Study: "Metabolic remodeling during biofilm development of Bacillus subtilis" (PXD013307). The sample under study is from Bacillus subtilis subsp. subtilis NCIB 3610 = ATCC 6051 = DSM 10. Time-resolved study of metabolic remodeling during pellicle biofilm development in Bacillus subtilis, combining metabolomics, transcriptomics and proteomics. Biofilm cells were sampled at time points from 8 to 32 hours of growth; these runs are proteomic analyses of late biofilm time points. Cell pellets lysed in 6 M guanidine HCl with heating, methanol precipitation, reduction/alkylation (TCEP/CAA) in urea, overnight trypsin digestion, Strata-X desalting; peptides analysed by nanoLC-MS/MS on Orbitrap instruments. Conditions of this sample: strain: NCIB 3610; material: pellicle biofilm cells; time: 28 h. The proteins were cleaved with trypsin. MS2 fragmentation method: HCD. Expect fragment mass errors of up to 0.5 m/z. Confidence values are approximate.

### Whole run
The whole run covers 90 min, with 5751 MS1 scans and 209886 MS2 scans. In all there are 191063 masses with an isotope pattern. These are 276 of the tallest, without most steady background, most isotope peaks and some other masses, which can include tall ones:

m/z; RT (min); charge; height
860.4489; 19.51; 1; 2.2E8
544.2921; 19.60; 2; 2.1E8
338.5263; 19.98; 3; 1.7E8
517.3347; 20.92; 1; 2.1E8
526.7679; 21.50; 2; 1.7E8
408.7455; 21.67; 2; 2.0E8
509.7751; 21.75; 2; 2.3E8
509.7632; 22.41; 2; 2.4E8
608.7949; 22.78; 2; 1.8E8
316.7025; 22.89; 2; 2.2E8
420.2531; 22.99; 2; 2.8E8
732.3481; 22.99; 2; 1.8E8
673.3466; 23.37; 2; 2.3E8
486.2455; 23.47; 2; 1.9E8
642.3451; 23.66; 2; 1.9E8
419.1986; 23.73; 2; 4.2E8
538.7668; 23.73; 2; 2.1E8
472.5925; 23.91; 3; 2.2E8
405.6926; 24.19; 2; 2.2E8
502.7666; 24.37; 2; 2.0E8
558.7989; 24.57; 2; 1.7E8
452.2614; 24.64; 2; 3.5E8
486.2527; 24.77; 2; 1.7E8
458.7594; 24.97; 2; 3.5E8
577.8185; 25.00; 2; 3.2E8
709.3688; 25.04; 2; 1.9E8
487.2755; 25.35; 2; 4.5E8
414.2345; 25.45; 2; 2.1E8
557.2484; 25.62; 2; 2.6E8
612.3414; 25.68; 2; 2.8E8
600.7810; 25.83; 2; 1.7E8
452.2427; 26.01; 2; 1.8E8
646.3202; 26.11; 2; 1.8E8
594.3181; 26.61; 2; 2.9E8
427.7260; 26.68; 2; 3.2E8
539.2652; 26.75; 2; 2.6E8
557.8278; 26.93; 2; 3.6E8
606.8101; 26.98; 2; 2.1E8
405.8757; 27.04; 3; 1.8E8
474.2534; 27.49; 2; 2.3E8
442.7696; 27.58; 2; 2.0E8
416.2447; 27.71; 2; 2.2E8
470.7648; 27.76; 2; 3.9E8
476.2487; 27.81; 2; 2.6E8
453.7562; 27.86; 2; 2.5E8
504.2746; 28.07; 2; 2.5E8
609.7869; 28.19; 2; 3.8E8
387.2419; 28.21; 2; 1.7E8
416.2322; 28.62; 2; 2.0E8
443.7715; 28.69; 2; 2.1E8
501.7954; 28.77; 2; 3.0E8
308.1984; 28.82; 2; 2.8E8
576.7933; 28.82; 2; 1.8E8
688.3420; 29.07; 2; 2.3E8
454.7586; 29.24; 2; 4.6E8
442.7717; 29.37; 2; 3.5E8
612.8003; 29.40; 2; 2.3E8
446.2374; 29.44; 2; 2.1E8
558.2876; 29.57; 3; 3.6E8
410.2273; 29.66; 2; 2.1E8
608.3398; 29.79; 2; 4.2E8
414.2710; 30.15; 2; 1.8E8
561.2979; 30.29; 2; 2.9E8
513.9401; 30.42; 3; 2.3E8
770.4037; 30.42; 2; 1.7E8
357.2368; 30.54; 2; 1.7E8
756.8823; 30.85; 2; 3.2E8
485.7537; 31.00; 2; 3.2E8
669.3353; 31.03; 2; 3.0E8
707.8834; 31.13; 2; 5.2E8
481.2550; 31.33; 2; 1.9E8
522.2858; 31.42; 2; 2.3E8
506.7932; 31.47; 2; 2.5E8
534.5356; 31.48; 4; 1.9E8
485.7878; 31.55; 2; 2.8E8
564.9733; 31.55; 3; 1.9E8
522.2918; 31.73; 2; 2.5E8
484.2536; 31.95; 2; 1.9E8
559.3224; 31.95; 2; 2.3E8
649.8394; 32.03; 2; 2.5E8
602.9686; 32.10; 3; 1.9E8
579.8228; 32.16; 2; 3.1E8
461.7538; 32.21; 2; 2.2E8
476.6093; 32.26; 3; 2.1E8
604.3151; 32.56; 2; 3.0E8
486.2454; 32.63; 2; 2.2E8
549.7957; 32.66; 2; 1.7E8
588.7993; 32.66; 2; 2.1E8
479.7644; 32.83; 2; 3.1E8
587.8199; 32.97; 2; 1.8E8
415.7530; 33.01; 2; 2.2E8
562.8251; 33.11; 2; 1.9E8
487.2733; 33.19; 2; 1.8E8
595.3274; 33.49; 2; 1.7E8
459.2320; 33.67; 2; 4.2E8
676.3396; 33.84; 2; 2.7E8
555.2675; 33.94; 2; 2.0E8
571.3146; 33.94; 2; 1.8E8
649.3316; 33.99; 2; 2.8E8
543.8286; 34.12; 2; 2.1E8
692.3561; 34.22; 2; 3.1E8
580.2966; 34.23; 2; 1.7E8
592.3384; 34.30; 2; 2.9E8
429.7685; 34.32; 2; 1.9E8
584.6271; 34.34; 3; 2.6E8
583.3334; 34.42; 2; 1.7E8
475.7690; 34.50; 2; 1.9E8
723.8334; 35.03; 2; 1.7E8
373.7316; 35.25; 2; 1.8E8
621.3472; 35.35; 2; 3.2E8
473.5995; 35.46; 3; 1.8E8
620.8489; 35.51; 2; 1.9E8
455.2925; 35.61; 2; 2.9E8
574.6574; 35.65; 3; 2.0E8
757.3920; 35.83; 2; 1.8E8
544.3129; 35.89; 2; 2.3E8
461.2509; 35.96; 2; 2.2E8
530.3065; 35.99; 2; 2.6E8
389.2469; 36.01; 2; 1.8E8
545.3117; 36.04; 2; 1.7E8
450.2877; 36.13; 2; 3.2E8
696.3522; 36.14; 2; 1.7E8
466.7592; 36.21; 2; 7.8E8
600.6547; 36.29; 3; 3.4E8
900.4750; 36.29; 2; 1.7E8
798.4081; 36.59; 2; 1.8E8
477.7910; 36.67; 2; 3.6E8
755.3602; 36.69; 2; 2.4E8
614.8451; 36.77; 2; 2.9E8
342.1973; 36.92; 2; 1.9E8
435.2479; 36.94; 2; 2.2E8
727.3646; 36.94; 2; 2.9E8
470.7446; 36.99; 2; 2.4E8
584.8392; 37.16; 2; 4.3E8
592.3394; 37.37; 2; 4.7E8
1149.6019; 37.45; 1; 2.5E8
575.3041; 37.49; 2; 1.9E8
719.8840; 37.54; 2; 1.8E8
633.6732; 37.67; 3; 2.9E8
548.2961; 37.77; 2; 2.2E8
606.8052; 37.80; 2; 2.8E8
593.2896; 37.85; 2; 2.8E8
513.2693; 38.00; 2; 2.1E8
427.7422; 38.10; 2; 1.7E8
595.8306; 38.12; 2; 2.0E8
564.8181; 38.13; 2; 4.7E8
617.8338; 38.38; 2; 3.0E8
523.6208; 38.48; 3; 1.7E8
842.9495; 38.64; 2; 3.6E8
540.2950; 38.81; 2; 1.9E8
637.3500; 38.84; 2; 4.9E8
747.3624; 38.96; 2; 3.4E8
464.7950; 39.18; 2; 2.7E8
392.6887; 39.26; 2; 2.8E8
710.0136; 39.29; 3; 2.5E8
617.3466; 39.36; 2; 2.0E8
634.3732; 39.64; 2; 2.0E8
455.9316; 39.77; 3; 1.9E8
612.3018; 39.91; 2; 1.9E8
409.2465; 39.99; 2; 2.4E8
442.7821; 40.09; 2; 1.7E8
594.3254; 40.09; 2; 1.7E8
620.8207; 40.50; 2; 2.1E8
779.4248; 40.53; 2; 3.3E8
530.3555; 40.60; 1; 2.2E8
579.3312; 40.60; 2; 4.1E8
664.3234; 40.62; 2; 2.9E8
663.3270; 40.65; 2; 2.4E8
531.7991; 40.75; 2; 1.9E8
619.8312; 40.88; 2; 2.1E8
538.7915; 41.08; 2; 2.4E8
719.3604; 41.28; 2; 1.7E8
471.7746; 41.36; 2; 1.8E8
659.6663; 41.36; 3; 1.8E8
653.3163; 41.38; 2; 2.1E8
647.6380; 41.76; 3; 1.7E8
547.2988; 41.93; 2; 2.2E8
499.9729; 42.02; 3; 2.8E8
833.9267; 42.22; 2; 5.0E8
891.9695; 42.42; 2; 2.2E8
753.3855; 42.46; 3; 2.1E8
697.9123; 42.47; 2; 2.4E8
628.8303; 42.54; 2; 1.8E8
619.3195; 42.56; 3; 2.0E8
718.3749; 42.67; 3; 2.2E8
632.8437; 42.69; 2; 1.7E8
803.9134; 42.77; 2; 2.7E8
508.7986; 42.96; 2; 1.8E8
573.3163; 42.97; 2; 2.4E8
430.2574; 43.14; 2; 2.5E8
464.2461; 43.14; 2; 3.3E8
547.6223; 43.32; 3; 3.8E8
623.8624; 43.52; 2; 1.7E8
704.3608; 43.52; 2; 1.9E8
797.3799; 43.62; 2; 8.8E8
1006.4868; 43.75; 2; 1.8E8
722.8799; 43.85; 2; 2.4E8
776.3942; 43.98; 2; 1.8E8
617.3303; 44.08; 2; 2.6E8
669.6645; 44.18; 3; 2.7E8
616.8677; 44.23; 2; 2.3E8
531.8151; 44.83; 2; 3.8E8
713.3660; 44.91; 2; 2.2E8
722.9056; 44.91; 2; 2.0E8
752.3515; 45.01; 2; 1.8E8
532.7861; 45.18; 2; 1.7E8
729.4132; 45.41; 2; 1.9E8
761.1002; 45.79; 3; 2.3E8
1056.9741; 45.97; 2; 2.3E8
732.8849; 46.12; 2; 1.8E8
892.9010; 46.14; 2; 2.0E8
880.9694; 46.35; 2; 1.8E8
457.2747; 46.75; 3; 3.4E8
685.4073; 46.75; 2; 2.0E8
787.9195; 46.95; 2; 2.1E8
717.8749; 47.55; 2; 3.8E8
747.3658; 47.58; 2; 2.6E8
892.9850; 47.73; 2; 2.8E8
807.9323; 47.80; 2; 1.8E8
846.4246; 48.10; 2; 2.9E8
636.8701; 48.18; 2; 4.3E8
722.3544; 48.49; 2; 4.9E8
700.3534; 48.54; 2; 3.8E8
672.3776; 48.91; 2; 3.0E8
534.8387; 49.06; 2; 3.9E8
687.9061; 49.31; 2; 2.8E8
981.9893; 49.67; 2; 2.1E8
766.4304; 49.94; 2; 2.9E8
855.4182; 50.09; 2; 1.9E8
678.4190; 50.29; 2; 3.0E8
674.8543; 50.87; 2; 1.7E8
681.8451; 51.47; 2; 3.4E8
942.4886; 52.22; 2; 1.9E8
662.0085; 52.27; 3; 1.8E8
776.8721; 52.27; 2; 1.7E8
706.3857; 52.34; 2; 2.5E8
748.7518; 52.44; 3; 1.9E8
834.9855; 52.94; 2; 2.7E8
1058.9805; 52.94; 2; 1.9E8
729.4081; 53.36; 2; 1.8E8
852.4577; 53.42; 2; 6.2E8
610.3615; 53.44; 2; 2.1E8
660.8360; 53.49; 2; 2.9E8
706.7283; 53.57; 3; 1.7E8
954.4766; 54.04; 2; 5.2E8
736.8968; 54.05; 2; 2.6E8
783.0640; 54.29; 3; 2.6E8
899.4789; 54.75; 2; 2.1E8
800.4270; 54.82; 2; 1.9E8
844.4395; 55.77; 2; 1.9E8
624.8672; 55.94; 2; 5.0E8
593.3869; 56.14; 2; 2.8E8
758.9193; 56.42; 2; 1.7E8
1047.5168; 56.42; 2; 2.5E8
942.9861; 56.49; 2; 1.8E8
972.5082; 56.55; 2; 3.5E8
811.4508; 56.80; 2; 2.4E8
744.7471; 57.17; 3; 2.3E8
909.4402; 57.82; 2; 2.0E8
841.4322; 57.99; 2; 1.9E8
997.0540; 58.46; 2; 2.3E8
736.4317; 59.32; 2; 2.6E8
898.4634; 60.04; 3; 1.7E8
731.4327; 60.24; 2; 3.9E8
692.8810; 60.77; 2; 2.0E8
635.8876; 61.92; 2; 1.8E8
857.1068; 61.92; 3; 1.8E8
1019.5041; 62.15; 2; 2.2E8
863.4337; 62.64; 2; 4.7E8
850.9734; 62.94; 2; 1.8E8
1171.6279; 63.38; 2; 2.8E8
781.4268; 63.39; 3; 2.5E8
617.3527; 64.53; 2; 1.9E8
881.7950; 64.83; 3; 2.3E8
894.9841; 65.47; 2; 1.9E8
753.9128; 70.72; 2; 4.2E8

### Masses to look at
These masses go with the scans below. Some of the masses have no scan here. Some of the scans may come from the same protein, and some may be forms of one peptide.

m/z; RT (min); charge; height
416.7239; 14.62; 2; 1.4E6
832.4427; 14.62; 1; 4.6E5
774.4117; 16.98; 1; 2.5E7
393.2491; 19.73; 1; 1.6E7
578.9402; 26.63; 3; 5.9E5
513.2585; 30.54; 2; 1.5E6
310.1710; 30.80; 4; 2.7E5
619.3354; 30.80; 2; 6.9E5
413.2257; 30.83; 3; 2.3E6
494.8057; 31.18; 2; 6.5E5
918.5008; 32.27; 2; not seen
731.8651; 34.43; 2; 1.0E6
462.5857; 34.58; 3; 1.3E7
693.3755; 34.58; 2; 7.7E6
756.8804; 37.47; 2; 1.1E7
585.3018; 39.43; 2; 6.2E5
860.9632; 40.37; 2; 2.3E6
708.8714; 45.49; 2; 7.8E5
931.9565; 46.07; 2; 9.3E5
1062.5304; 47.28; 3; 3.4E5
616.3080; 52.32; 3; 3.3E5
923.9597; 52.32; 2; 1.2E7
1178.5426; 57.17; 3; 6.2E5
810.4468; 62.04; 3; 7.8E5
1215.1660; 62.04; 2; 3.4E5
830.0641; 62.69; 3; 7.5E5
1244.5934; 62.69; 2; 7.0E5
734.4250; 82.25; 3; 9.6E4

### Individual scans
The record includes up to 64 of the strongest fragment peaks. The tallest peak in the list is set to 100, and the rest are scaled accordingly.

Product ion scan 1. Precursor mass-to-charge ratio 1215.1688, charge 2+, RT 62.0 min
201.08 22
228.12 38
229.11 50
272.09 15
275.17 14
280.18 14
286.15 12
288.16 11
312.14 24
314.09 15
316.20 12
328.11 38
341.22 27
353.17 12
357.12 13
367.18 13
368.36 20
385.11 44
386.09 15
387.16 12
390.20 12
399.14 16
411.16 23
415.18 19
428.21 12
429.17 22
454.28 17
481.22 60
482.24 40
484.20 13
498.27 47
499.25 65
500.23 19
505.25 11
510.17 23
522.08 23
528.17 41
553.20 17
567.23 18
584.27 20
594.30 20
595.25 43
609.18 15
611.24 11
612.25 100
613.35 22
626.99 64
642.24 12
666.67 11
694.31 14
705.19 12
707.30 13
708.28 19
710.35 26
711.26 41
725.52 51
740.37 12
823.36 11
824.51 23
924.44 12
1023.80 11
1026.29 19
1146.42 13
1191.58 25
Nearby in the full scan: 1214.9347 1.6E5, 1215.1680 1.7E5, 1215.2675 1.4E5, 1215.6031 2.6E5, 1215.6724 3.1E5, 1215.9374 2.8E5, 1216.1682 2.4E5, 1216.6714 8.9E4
First choice: NIISALIVPTDTPGLTITSPYDK
Reliability: 0.99
Assignments:
mz,ion
228.12,b2+
341.22,b3+
411.16,b4-NH3+
428.21,b4+
481.22,b5-H2O+
499.25,b5+
500.23,b5+ 13C
505.25,y4-NH3+
584.27,a6+
594.30,b6-H2O+
595.25,b6-NH3+
609.18,y5+
612.25,b6+
613.35,b6+ 13C
710.35,y6+
725.52,b7+
823.36,y7+
824.51,b8+
924.44,y8+
1191.58,y11+

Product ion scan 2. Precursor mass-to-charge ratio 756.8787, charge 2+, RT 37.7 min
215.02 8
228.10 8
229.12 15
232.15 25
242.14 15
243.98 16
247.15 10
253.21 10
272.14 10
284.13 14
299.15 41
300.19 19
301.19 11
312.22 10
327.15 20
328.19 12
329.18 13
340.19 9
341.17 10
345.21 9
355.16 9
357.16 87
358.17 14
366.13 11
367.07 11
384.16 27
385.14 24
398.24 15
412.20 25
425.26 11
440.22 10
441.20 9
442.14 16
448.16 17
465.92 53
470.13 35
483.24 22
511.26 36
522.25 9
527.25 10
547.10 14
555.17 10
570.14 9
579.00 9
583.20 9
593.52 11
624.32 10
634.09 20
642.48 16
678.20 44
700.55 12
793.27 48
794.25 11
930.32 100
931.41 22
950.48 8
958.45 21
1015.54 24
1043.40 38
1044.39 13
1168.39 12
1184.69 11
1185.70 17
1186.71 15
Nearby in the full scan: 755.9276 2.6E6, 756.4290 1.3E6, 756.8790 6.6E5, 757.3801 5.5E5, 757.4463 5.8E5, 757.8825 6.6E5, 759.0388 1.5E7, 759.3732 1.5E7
First choice: LDQLIHDMVSEGR
Reliability: 0.99
Assignments:
mz,ion
215.02,y2-NH3+
229.12,b2+
232.15,y2+
329.18,a3+
357.16,b3+
358.17,b3+ 13C
442.14,a4+
448.16,y4+
465.92,y8++
470.13,b4+
522.25,y9++
547.10,y5+
583.20,b5+
678.20,y6+
793.27,y7+
794.25,y7+ 13C
930.32,y8+
931.41,y8+ 13C
1043.40,y9+
1044.39,y9+ 13C

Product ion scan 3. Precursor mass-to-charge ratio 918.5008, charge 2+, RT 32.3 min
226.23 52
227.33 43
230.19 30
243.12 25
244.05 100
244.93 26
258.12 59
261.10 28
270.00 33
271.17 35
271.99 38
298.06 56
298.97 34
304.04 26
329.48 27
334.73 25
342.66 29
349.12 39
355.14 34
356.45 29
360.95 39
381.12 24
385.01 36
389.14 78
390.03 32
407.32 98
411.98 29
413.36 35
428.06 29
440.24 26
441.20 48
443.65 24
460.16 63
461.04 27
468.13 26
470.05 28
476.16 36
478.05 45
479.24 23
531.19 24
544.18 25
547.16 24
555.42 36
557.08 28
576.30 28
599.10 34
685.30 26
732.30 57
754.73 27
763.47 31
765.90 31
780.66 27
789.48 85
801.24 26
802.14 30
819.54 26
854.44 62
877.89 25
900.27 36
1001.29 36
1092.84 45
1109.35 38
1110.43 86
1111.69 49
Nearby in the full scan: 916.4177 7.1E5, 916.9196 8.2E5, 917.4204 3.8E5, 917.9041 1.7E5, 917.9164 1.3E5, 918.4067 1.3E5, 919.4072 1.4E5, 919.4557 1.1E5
First choice: none found

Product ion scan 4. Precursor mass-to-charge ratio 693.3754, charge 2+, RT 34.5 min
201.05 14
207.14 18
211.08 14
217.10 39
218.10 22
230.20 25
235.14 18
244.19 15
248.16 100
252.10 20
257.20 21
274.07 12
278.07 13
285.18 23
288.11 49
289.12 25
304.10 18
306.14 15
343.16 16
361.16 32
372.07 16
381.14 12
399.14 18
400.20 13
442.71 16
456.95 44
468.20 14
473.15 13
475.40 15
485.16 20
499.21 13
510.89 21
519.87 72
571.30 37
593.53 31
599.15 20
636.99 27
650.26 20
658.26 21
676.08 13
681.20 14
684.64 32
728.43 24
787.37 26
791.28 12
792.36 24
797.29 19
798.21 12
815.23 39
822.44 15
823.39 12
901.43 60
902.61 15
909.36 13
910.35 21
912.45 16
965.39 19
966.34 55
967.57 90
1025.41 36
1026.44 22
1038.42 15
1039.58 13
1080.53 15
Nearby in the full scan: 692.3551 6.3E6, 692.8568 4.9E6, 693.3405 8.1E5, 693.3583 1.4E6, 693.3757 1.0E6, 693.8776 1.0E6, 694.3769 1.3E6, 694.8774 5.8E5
First choice: LSFHNESPLLTK
Reliability: 0.99
Assignments:
mz,ion
201.05,b2+
248.16,y2+
343.16,y3-H2O+
361.16,y3+
485.16,b4+
519.87,y9++
571.30,y5+
593.53,y10++
599.15,b5+
636.99,y11++
658.26,y6+
684.64,precursor-H2O++
787.37,y7+
797.29,b7-H2O+
798.21,b7-H2O+ 13C
815.23,b7+
901.43,y8+
902.61,y8+ 13C
912.45,b8+
1025.41,b9+
1026.44,b9+ 13C
1038.42,y9+

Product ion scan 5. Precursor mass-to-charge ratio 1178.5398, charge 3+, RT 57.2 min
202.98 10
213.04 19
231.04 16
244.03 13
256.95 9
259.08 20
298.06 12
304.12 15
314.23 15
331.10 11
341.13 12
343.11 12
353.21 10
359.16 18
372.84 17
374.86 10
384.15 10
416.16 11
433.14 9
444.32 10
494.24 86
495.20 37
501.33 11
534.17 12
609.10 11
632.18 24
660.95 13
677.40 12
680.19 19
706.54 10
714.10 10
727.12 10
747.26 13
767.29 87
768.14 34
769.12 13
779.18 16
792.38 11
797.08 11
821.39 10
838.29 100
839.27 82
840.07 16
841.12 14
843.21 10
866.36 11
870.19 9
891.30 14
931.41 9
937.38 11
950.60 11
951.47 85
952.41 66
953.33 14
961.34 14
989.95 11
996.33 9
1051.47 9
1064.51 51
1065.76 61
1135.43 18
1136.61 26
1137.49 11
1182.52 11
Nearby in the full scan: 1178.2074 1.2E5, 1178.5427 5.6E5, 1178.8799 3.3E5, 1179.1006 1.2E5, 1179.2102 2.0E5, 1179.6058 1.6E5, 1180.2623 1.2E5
First choice: TEQGYAYFVHSYYIDGMEENALLASADYGVR selected as M+1
Reliability: 0.80
Lower-ranked matches: TEQGYAYFVHSYYIDGMEEN(deam)ALLASADYGVR, 0.05
Either deamidation, or the instrument picked a heavier isotope.
Assignments under the best match:
mz,ion
202.98,a2+
213.04,b2-H2O+
231.04,b2+
331.10,y3+
341.13,b3-H2O+
359.16,b3+
384.15,y7++
416.16,b4+
494.24,y4+
495.20,y4+ 13C
609.10,y5+
632.18,b6-H2O+
680.19,y6+
767.29,y7+
768.14,y7+ 13C
838.29,y8+
951.47,y9+
952.41,y9+ 13C
1064.51,y10+
1135.43,y11+

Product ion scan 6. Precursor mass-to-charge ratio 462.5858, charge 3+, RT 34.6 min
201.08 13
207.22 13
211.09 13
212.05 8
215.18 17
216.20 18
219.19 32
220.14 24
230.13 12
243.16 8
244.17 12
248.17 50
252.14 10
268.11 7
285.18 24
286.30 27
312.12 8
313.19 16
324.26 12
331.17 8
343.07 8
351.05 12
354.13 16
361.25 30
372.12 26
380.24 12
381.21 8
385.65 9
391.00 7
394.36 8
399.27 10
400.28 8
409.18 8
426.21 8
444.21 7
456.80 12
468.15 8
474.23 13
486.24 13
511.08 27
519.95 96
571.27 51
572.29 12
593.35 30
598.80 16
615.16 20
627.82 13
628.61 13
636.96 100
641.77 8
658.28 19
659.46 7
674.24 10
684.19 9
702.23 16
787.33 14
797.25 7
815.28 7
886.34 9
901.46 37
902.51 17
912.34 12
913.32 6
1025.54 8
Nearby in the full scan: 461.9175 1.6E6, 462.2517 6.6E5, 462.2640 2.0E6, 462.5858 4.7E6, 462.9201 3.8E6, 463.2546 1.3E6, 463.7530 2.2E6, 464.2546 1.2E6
Same neutral mass as scan 4, in a different charge state and at about the same time. Shared peaks include scan 4's y3+, y5+, y6+, y7+, y8+, y9++, y10++ and y11++.
First choice: LSFHNESPLLTK
Reliability: 0.99
Assignments:
mz,ion
201.08,b2+
230.13,y2-H2O+
243.16,b4++
248.17,y2+
286.30,y5++
343.07,y3-H2O+
361.25,y3+
394.36,y7++
399.27,b7-H2O++
474.23,y4+
519.95,y9++
571.27,y5+
572.29,y5+ 13C
593.35,y10++
636.96,y11++
658.28,y6+
659.46,y6+ 13C
787.33,y7+
797.25,b7-H2O+
815.28,b7+
901.46,y8+
902.51,y8+ 13C
912.34,b8+
913.32,b8+ 13C
1025.54,b9+

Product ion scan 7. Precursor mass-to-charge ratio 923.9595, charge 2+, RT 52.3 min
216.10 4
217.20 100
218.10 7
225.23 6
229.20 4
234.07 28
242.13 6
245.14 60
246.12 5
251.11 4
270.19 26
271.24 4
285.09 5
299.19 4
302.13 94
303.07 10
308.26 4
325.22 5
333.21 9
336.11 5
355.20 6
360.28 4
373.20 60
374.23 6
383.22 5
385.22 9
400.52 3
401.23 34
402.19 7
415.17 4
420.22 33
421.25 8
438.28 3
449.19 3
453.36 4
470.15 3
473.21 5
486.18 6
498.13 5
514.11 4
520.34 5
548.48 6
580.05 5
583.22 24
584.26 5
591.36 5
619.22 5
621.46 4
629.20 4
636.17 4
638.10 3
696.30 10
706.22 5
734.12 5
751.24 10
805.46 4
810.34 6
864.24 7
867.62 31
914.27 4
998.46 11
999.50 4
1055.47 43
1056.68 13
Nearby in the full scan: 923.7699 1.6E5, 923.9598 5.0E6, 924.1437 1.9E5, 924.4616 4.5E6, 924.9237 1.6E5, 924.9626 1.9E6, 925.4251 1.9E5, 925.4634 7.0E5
First choice: MIGVIDYGMGNLYSVSK
Reliability: 0.99
Assignments:
mz,ion
216.10,y2-H2O+
217.20,a2+
234.07,y2+
245.14,b2+
302.13,b3+
333.21,y3+
373.20,a4+
383.22,b4-H2O+
401.23,b4+
420.22,y4+
421.25,y4+ 13C
583.22,y5+
584.26,y5+ 13C
696.30,y6+
810.34,y7+
867.62,y8+
998.46,y9+
999.50,y9+ 13C
1055.47,y10+

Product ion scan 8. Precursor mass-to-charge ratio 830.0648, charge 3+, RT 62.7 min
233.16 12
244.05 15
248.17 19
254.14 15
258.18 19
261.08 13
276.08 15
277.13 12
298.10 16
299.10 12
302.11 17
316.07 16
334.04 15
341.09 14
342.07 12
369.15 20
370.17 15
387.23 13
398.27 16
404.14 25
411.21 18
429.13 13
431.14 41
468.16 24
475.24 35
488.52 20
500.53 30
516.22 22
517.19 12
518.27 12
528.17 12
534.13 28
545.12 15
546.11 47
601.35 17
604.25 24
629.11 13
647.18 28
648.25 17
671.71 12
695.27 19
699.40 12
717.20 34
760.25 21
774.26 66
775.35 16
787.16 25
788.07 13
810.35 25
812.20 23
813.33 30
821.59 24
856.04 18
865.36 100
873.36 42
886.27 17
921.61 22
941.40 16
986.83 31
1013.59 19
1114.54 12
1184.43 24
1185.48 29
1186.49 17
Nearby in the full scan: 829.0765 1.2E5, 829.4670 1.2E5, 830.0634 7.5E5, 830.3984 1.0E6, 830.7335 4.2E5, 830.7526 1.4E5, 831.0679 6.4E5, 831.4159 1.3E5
First choice: EADAFILPGVGSFGDAMDNLGYTK
Reliability: 0.99
Assignments:
mz,ion
248.17,y2+
316.07,b3+
411.21,y3+
468.16,y4+
534.13,b5+
647.18,b6+
695.27,y6+
760.25,b7+
774.26,b16++
810.35,y7+
865.36,y17++
921.61,y18++
941.40,y8+
1013.59,b10+
1184.43,y11+

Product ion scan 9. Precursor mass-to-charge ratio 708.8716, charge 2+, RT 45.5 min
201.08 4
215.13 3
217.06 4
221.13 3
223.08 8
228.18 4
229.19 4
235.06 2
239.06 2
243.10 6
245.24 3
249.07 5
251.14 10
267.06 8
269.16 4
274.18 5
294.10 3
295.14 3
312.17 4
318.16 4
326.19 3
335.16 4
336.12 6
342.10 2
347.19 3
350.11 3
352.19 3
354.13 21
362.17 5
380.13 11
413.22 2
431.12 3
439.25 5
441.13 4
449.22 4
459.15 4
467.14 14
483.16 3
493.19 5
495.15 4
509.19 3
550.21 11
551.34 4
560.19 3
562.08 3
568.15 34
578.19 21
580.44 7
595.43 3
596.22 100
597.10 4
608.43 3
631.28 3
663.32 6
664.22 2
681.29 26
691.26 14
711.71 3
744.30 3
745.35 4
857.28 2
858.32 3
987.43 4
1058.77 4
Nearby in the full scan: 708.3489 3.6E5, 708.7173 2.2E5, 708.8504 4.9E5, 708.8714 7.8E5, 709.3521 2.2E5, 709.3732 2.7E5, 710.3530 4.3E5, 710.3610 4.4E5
First choice: GSNTAEILLEDVR
Reliability: 0.90
Assignments:
mz,ion
274.18,y2+
342.10,b4-H2O+
413.22,b5-H2O+
431.12,b5+
560.19,b6+
631.28,y5+
744.30,y6+

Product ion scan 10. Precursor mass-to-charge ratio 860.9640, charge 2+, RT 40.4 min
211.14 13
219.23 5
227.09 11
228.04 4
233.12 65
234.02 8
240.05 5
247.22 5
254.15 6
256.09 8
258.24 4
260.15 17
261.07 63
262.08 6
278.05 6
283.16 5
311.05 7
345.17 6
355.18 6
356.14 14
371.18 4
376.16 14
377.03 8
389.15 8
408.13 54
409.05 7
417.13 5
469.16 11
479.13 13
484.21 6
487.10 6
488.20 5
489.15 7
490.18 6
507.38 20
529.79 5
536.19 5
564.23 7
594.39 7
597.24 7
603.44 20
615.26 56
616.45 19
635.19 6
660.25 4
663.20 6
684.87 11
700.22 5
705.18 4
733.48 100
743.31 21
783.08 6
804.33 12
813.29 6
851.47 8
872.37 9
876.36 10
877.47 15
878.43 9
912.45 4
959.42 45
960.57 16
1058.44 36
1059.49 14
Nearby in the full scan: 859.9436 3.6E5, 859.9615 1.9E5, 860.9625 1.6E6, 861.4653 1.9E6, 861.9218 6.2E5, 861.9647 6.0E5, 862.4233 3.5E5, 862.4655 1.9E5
First choice: VGVPYFVSEKPEELK
Reliability: 0.99
Assignments:
mz,ion
256.09,b3+
260.15,y2+
371.18,y3-H2O+
389.15,y3+
529.79,y9++
597.24,y5-H2O+
603.44,y10++
615.26,y5+
616.45,y5+ 13C
635.19,a6+
663.20,b6+
684.87,y11++
733.48,y12++
743.31,y6+
872.37,y7+
959.42,y8+
960.57,y8+ 13C
1058.44,y9+
1059.49,y9+ 13C

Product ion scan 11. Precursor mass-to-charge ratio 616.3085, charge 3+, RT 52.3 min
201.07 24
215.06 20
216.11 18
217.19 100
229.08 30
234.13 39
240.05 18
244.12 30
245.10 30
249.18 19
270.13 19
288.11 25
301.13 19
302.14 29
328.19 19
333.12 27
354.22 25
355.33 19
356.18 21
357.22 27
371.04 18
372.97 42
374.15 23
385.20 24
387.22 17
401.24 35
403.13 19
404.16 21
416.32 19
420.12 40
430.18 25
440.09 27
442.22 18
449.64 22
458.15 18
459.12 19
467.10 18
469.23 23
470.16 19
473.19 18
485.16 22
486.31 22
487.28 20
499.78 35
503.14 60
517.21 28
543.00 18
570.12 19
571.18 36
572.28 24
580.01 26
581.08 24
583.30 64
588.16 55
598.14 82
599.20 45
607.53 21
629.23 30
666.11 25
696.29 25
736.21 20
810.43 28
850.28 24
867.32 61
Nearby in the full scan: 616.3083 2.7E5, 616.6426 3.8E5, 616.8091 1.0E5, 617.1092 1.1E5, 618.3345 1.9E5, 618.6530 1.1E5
Same neutral mass as scan 7, in a different charge state and at about the same time. Recurring here: that scan's b4+, y2+, y3+, y4+, y5+, y6+, y7+ and y8+.
First choice: MIGVIDYGMGNLYSVSK
Reliability: 0.99
Assignments:
mz,ion
217.19,a2+
234.13,y2+
302.14,b3+
333.12,y3+
401.24,b4+
420.12,y4+
486.31,a5+
499.78,y9++
583.30,y5+
629.23,b6+
696.29,y6+
810.43,y7+
867.32,y8+

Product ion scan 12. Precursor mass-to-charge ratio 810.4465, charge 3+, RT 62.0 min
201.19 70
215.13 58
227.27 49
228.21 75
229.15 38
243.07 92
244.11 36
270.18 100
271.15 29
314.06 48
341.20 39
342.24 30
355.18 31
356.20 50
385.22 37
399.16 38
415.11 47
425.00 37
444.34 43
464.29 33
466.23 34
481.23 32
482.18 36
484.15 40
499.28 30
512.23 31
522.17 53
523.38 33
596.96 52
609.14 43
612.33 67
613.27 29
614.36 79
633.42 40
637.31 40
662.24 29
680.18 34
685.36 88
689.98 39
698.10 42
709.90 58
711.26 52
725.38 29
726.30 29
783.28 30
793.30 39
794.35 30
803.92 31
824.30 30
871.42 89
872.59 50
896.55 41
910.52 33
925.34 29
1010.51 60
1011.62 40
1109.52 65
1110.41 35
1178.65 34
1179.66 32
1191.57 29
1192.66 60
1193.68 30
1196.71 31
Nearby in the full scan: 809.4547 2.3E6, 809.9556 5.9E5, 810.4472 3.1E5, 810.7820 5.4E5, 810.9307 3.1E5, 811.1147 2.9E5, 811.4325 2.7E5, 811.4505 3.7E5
Same neutral mass as scan 1, in a different charge state and at about the same time. The peaks in common include that scan's b2+, b3+, b5+, b6+, b7+, y5+ and y11+.
First choice: NIISALIVPTDTPGLTITSPYDK
Reliability: 0.99
Assignments:
mz,ion
228.21,b2+
341.20,b3+
425.00,y3+
499.28,b5+
522.17,y4+
609.14,y5+
612.33,b6+
613.27,b6+ 13C
725.38,b7+
1191.57,y11+

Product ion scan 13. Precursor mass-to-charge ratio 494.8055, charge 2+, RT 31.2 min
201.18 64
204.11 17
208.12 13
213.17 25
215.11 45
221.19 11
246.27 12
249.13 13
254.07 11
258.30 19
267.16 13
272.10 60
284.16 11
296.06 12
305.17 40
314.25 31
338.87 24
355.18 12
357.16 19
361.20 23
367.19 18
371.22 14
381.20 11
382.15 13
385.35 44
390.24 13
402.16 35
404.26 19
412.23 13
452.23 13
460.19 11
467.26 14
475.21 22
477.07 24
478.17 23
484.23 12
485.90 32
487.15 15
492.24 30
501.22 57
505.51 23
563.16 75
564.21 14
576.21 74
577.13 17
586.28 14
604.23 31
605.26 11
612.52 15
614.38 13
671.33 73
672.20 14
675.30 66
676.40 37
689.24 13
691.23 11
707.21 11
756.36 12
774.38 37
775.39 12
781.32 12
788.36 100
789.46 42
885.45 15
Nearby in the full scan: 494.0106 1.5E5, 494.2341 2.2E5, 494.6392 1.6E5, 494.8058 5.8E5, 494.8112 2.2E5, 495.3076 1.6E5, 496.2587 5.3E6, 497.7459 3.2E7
First choice: TVIVTAVTGK
Reliability: 0.99
Assignments:
mz,ion
201.18,b2+
204.11,y2+
296.06,b3-H2O+
305.17,y3+
314.25,b3+
404.26,y4+
475.21,y5+
485.90,precursor-H2O++
576.21,y6+
577.13,y6+ 13C
675.30,y7+
676.40,y7+ 13C
788.36,y8+
789.46,y8+ 13C

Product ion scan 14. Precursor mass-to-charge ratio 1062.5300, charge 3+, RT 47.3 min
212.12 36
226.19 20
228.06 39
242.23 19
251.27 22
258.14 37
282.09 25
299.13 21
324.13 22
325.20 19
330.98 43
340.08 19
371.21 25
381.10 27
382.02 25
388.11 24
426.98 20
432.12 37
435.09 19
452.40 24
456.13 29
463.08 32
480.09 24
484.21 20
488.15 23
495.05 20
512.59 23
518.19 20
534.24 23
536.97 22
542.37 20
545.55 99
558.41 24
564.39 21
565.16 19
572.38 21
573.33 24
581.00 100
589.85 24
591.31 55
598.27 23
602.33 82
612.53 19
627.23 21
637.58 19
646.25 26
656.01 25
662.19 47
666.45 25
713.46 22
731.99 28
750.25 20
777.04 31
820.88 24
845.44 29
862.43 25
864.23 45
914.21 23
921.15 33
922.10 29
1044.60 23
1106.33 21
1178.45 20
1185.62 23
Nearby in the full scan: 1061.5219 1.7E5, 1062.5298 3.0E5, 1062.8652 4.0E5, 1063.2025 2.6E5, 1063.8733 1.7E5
First choice: QTHLTPLASGTALGSFGLTEPNAGSDAGGTQTK
Reliability: 0.99
Assignments:
mz,ion
432.12,b8++
463.08,b4-NH3+
480.09,b4+
534.24,y5+
581.00,b5+
589.85,b12++
591.31,y6+
602.33,y13++
646.25,b13++
662.19,y7+
777.04,y8+
862.43,b8+
864.23,y9+
921.15,y10+
1106.33,y12+
1178.45,b12+

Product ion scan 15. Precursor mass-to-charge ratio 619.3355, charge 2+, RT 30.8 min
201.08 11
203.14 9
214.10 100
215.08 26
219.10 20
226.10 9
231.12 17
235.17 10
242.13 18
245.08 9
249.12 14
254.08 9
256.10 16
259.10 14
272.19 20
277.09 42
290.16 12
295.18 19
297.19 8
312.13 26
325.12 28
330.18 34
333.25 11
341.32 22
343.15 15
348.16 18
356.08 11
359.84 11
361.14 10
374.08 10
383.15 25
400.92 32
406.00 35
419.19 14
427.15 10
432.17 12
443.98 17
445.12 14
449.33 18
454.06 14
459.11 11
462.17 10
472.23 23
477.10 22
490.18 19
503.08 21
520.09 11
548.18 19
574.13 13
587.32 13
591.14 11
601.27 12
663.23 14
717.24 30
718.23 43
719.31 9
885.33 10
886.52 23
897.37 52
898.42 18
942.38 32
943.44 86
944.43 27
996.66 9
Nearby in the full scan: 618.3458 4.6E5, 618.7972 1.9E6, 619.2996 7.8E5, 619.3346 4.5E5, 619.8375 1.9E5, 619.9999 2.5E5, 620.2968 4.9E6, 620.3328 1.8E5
First choice: LKVPHMGWNR
Reliability: 0.90
Assignments:
mz,ion
214.10,a2+
242.13,b2+
341.32,b3+
400.92,y6++
449.33,y7++
663.23,y5+
897.37,y7+
898.42,y7+ 13C
996.66,y8+

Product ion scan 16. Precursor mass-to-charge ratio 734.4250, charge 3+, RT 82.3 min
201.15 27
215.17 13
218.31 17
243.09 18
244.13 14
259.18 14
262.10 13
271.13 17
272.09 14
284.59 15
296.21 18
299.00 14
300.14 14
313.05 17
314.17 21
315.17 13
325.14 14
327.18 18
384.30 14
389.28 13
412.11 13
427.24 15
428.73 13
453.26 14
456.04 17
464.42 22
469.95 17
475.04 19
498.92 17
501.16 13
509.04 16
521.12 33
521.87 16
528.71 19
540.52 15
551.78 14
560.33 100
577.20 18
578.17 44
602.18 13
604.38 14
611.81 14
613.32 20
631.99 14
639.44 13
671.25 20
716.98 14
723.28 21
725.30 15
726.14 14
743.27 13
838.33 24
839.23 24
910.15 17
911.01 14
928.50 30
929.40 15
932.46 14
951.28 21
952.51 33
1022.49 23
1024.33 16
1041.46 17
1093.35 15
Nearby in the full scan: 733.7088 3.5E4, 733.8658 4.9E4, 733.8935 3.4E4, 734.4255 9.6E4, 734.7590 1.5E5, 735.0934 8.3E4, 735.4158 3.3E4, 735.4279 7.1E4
First choice: ISIAALAVGIAQAALDASLAYAK
Reliability: 0.99
Assignments:
mz,ion
314.17,b3+
723.28,y7+
838.33,y8+
1022.49,y10+

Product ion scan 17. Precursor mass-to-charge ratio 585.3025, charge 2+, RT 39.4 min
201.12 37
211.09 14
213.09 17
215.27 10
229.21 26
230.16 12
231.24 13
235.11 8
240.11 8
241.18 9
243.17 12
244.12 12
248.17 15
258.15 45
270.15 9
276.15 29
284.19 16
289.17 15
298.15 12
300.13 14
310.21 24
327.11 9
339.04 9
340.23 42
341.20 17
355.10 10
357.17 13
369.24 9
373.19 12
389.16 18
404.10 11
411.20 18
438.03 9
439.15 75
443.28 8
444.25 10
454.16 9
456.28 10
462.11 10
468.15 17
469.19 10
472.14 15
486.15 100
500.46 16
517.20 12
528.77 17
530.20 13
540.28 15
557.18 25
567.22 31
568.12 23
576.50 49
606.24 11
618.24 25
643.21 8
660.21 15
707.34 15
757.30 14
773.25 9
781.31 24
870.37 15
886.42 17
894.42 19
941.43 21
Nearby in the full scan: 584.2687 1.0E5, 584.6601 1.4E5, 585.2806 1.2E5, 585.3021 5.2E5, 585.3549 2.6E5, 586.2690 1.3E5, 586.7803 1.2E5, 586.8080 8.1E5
First choice: QFLYTLDGGR
Reliability: 0.99
Assignments:
mz,ion
248.17,a2+
258.15,b2-H2O+
276.15,b2+
289.17,y3+
389.16,b3+
404.10,y4+
517.20,y5+
576.50,precursor-H2O++
618.24,y6+
781.31,y7+
894.42,y8+

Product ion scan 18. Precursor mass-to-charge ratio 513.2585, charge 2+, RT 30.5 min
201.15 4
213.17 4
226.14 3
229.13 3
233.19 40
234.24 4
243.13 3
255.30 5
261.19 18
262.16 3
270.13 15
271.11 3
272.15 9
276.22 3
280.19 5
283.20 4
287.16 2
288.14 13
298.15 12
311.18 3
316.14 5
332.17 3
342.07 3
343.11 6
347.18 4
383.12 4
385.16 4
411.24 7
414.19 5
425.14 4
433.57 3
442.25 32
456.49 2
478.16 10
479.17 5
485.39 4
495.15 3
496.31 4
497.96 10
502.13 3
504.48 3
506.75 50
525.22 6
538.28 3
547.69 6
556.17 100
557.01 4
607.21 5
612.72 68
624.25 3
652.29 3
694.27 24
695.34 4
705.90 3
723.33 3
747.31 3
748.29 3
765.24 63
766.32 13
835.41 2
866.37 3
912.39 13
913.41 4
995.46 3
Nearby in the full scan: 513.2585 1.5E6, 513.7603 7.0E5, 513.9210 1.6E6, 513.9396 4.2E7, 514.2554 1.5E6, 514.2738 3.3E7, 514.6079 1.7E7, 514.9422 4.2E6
First choice: LFASEMATR
Reliability: 0.99
Assignments:
mz,ion
233.19,a2+
243.13,b2-H2O+
261.19,b2+
276.22,y2+
332.17,b3+
347.18,y3+
383.12,y7++
478.16,y4+
607.21,y5+
694.27,y6+
695.34,y6+ 13C
747.31,y7-H2O+
765.24,y7+
766.32,y7+ 13C
912.39,y8+
913.41,y8+ 13C

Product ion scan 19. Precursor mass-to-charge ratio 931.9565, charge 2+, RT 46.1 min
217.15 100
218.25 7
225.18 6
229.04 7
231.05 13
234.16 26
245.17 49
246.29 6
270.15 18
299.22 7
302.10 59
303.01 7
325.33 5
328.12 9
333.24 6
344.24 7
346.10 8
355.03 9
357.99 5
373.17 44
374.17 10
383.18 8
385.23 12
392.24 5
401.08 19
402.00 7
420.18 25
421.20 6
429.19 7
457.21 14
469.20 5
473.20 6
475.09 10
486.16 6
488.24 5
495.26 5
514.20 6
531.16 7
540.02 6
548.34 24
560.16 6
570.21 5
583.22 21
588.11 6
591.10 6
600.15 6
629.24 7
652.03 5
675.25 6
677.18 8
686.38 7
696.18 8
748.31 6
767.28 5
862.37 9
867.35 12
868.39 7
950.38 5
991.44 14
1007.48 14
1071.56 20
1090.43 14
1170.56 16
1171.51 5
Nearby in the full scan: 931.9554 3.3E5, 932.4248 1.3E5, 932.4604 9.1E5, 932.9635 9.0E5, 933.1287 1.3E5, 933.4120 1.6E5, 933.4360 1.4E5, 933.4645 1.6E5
Against scan 7, this peptide measures about 15.99 Da heavier. Shared peaks include that scan's b3+, b4+, y2+, y3+, y4+, y5+, y6+ and y8+. Moved by the same mass: that scan's y10+ to 1071.56.
First choice: MIGVIDYGM(ox)GNLYSVSK
Reliability: 0.99
Assignments:
mz,ion
217.15,a2+
234.16,y2+
245.17,b2+
302.10,b3+
333.24,y3+
373.17,a4+
383.18,b4-H2O+
401.08,b4+
402.00,b4+ 13C
420.18,y4+
421.20,y4+ 13C
486.16,a5+
514.20,b5+
583.22,y5+
629.24,b6+
675.25,y12++
696.18,y6+
867.35,y8+
868.39,y8+ 13C
1071.56,y10+

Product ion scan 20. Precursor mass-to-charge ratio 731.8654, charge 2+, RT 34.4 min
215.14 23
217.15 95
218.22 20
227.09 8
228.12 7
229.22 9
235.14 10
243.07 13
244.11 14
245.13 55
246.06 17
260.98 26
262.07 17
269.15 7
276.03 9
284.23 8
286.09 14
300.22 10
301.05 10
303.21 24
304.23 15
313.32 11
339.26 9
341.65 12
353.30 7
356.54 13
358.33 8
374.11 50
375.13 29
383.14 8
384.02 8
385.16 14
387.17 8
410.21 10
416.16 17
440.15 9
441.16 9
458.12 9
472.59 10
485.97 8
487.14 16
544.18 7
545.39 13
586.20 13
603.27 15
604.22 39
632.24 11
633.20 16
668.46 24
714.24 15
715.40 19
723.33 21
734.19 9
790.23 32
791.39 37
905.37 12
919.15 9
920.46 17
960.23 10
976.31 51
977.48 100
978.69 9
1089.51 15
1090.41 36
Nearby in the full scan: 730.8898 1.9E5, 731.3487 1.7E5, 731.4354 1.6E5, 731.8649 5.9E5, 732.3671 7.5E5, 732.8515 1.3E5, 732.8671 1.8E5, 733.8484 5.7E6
First choice: LMEIGEGTSEIQR
Reliability: 0.99
Assignments:
mz,ion
217.15,a2+
227.09,b2-H2O+
245.13,b2+
286.09,y2-NH3+
303.21,y2+
358.33,y6-H2O++
374.11,b3+
416.16,y3+
487.14,b4+
544.18,b5+
545.39,y4+ or y10++
632.24,y5+
790.23,y7+
976.31,y9+
1089.51,y10+

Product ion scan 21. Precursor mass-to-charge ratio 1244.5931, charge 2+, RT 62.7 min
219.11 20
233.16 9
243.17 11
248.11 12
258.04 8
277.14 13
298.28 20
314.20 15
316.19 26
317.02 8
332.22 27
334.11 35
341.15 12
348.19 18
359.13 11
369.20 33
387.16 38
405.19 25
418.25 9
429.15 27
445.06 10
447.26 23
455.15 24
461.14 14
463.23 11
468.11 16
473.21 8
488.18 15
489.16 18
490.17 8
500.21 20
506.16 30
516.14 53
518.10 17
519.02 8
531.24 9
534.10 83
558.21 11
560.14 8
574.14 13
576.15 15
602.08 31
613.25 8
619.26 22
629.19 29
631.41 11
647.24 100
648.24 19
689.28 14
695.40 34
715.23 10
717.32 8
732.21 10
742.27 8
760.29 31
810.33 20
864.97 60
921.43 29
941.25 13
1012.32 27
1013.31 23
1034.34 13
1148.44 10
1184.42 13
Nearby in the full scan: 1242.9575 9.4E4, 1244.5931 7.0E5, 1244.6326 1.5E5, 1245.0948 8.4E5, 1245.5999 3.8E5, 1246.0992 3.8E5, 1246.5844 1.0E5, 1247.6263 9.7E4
Same neutral mass as scan 8, in a different charge state and at about the same time. Recurring here: that scan's y2+, y4+, y6+, y7+, y8+, y11+, y17++ and y18++.
First choice: EADAFILPGVGSFGDAMDNLGYTK
Reliability: 0.99
Assignments:
mz,ion
248.11,y2+
316.19,b3+
359.13,a4+
369.20,b4-H2O+
387.16,b4+
468.11,y4+
506.16,a5+
516.14,b5-H2O+
534.10,b5+
619.26,a6+
629.19,b6-H2O+
647.24,b6+
648.24,b6+ 13C
695.40,y6+
732.21,a7+
742.27,b7-H2O+
760.29,b7+
810.33,y7+
864.97,y17++
921.43,y18++
941.25,y8+
1012.32,y9+
1184.42,y11+

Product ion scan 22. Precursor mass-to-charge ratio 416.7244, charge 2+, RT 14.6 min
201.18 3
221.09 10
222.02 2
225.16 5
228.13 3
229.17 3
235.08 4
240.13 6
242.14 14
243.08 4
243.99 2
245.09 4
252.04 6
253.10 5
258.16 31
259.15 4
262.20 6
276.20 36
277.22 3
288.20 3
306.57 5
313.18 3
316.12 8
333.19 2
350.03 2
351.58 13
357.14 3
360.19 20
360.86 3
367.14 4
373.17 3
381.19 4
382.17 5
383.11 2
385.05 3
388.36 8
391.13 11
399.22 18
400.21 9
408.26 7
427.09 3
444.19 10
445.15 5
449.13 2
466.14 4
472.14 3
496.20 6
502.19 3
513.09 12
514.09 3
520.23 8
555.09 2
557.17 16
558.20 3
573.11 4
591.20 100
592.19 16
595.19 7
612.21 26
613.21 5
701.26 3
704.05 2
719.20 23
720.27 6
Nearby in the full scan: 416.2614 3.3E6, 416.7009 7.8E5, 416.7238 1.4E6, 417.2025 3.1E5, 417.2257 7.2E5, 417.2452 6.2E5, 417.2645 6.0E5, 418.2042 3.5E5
First choice: LKAEDEK
Reliability: 0.98
Assignments:
mz,ion
225.16,b2-NH3+
242.14,b2+
258.16,y2-H2O+
276.20,y2+
313.18,b3+
360.19,y6++
373.17,y3-H2O+
391.13,y3+
502.19,y4-H2O+
520.23,y4+
557.17,b5+
558.20,b5+ 13C
591.20,y5+
592.19,y5+ 13C
701.26,y6-H2O+
719.20,y6+
720.27,y6+ 13C

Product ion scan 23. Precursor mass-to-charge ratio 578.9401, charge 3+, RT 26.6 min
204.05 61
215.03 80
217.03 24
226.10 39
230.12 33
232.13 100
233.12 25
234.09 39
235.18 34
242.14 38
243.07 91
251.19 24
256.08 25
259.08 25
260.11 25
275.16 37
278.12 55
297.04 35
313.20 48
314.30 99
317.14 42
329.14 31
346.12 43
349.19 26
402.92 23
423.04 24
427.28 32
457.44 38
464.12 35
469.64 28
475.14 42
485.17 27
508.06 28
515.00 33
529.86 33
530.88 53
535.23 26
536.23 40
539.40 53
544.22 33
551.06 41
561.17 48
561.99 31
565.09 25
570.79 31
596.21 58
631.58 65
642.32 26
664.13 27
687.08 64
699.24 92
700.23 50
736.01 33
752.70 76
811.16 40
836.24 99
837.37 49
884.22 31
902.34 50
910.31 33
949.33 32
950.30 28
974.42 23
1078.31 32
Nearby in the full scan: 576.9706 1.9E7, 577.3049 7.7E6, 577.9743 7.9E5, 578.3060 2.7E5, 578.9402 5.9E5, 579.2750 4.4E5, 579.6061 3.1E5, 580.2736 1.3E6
First choice: AC(cam)NQAIQIHGGSGYMK
Reliability: 0.99
Assignments:
mz,ion
204.05,a2+
232.13,b2+
260.11,y2-H2O+
278.12,y2+
346.12,b3+
423.04,y3-H2O+
464.12,y13+++
475.14,y9++
539.40,y10++
596.21,y11++
631.58,y12++
642.32,y6+
699.24,y7+
700.23,y7+ 13C
752.70,y14++
836.24,y8+
837.37,y8+ 13C
949.33,y9+

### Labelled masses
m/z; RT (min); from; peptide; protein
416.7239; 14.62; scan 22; LKAEDEK; hisH
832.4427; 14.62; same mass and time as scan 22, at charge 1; LKAEDEK; hisH
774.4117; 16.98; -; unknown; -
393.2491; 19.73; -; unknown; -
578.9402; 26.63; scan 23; AC(cam)NQAIQIHGGSGYMK; yngJ
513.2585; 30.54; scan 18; LFASEMATR; yngJ
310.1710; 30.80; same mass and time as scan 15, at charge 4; LKVPHMGWNR; hisH
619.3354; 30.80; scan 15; LKVPHMGWNR; hisH
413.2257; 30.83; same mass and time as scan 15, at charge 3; LKVPHMGWNR; hisH
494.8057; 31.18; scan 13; TVIVTAVTGK; yngJ
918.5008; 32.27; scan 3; unknown; -
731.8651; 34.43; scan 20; LMEIGEGTSEIQR; yngJ
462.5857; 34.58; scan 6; LSFHNESPLLTK; hisH
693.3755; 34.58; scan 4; LSFHNESPLLTK; hisH
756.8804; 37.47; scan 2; LDQLIHDMVSEGR; hisH
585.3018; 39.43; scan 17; QFLYTLDGGR; yngJ
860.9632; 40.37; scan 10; VGVPYFVSEKPEELK; hisH
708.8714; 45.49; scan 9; GSNTAEILLEDVR; yngJ
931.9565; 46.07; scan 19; MIGVIDYGM(ox)GNLYSVSK; hisH
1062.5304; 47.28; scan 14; QTHLTPLASGTALGSFGLTEPNAGSDAGGTQTK; yngJ
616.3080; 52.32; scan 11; MIGVIDYGMGNLYSVSK; hisH
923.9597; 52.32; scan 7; MIGVIDYGMGNLYSVSK; hisH
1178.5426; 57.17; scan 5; TEQGYAYFVHSYYIDGMEENALLASADYGVR selected as M+1 (uncertain); hisH
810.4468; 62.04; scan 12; NIISALIVPTDTPGLTITSPYDK; yngJ
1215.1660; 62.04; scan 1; NIISALIVPTDTPGLTITSPYDK; yngJ
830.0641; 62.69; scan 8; EADAFILPGVGSFGDAMDNLGYTK; hisH
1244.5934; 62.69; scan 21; EADAFILPGVGSFGDAMDNLGYTK; hisH
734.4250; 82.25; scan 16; ISIAALAVGIAQAALDASLAYAK; yngJ

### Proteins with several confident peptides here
- Scans 1, 9, 12, 13, 14, 16, 17, 18, 20 and 23: 9 peptides of Probable acyl-CoA dehydrogenase YngJ (yngJ, O34421). These scans cover residues 108-140, 165-174, 180-202, 207-219, 235-267, 322-346 and 359-371 of its 380 residues.
- Scans 2, 4, 5, 6, 7, 8, 10, 11, 15, 19, 21 and 22: 8 peptides of Imidazole glycerol phosphate synthase subunit HisH (hisH, O34565). These scans cover residues 1-17, 22-73, 108-114 and 118-170 of its 212 residues.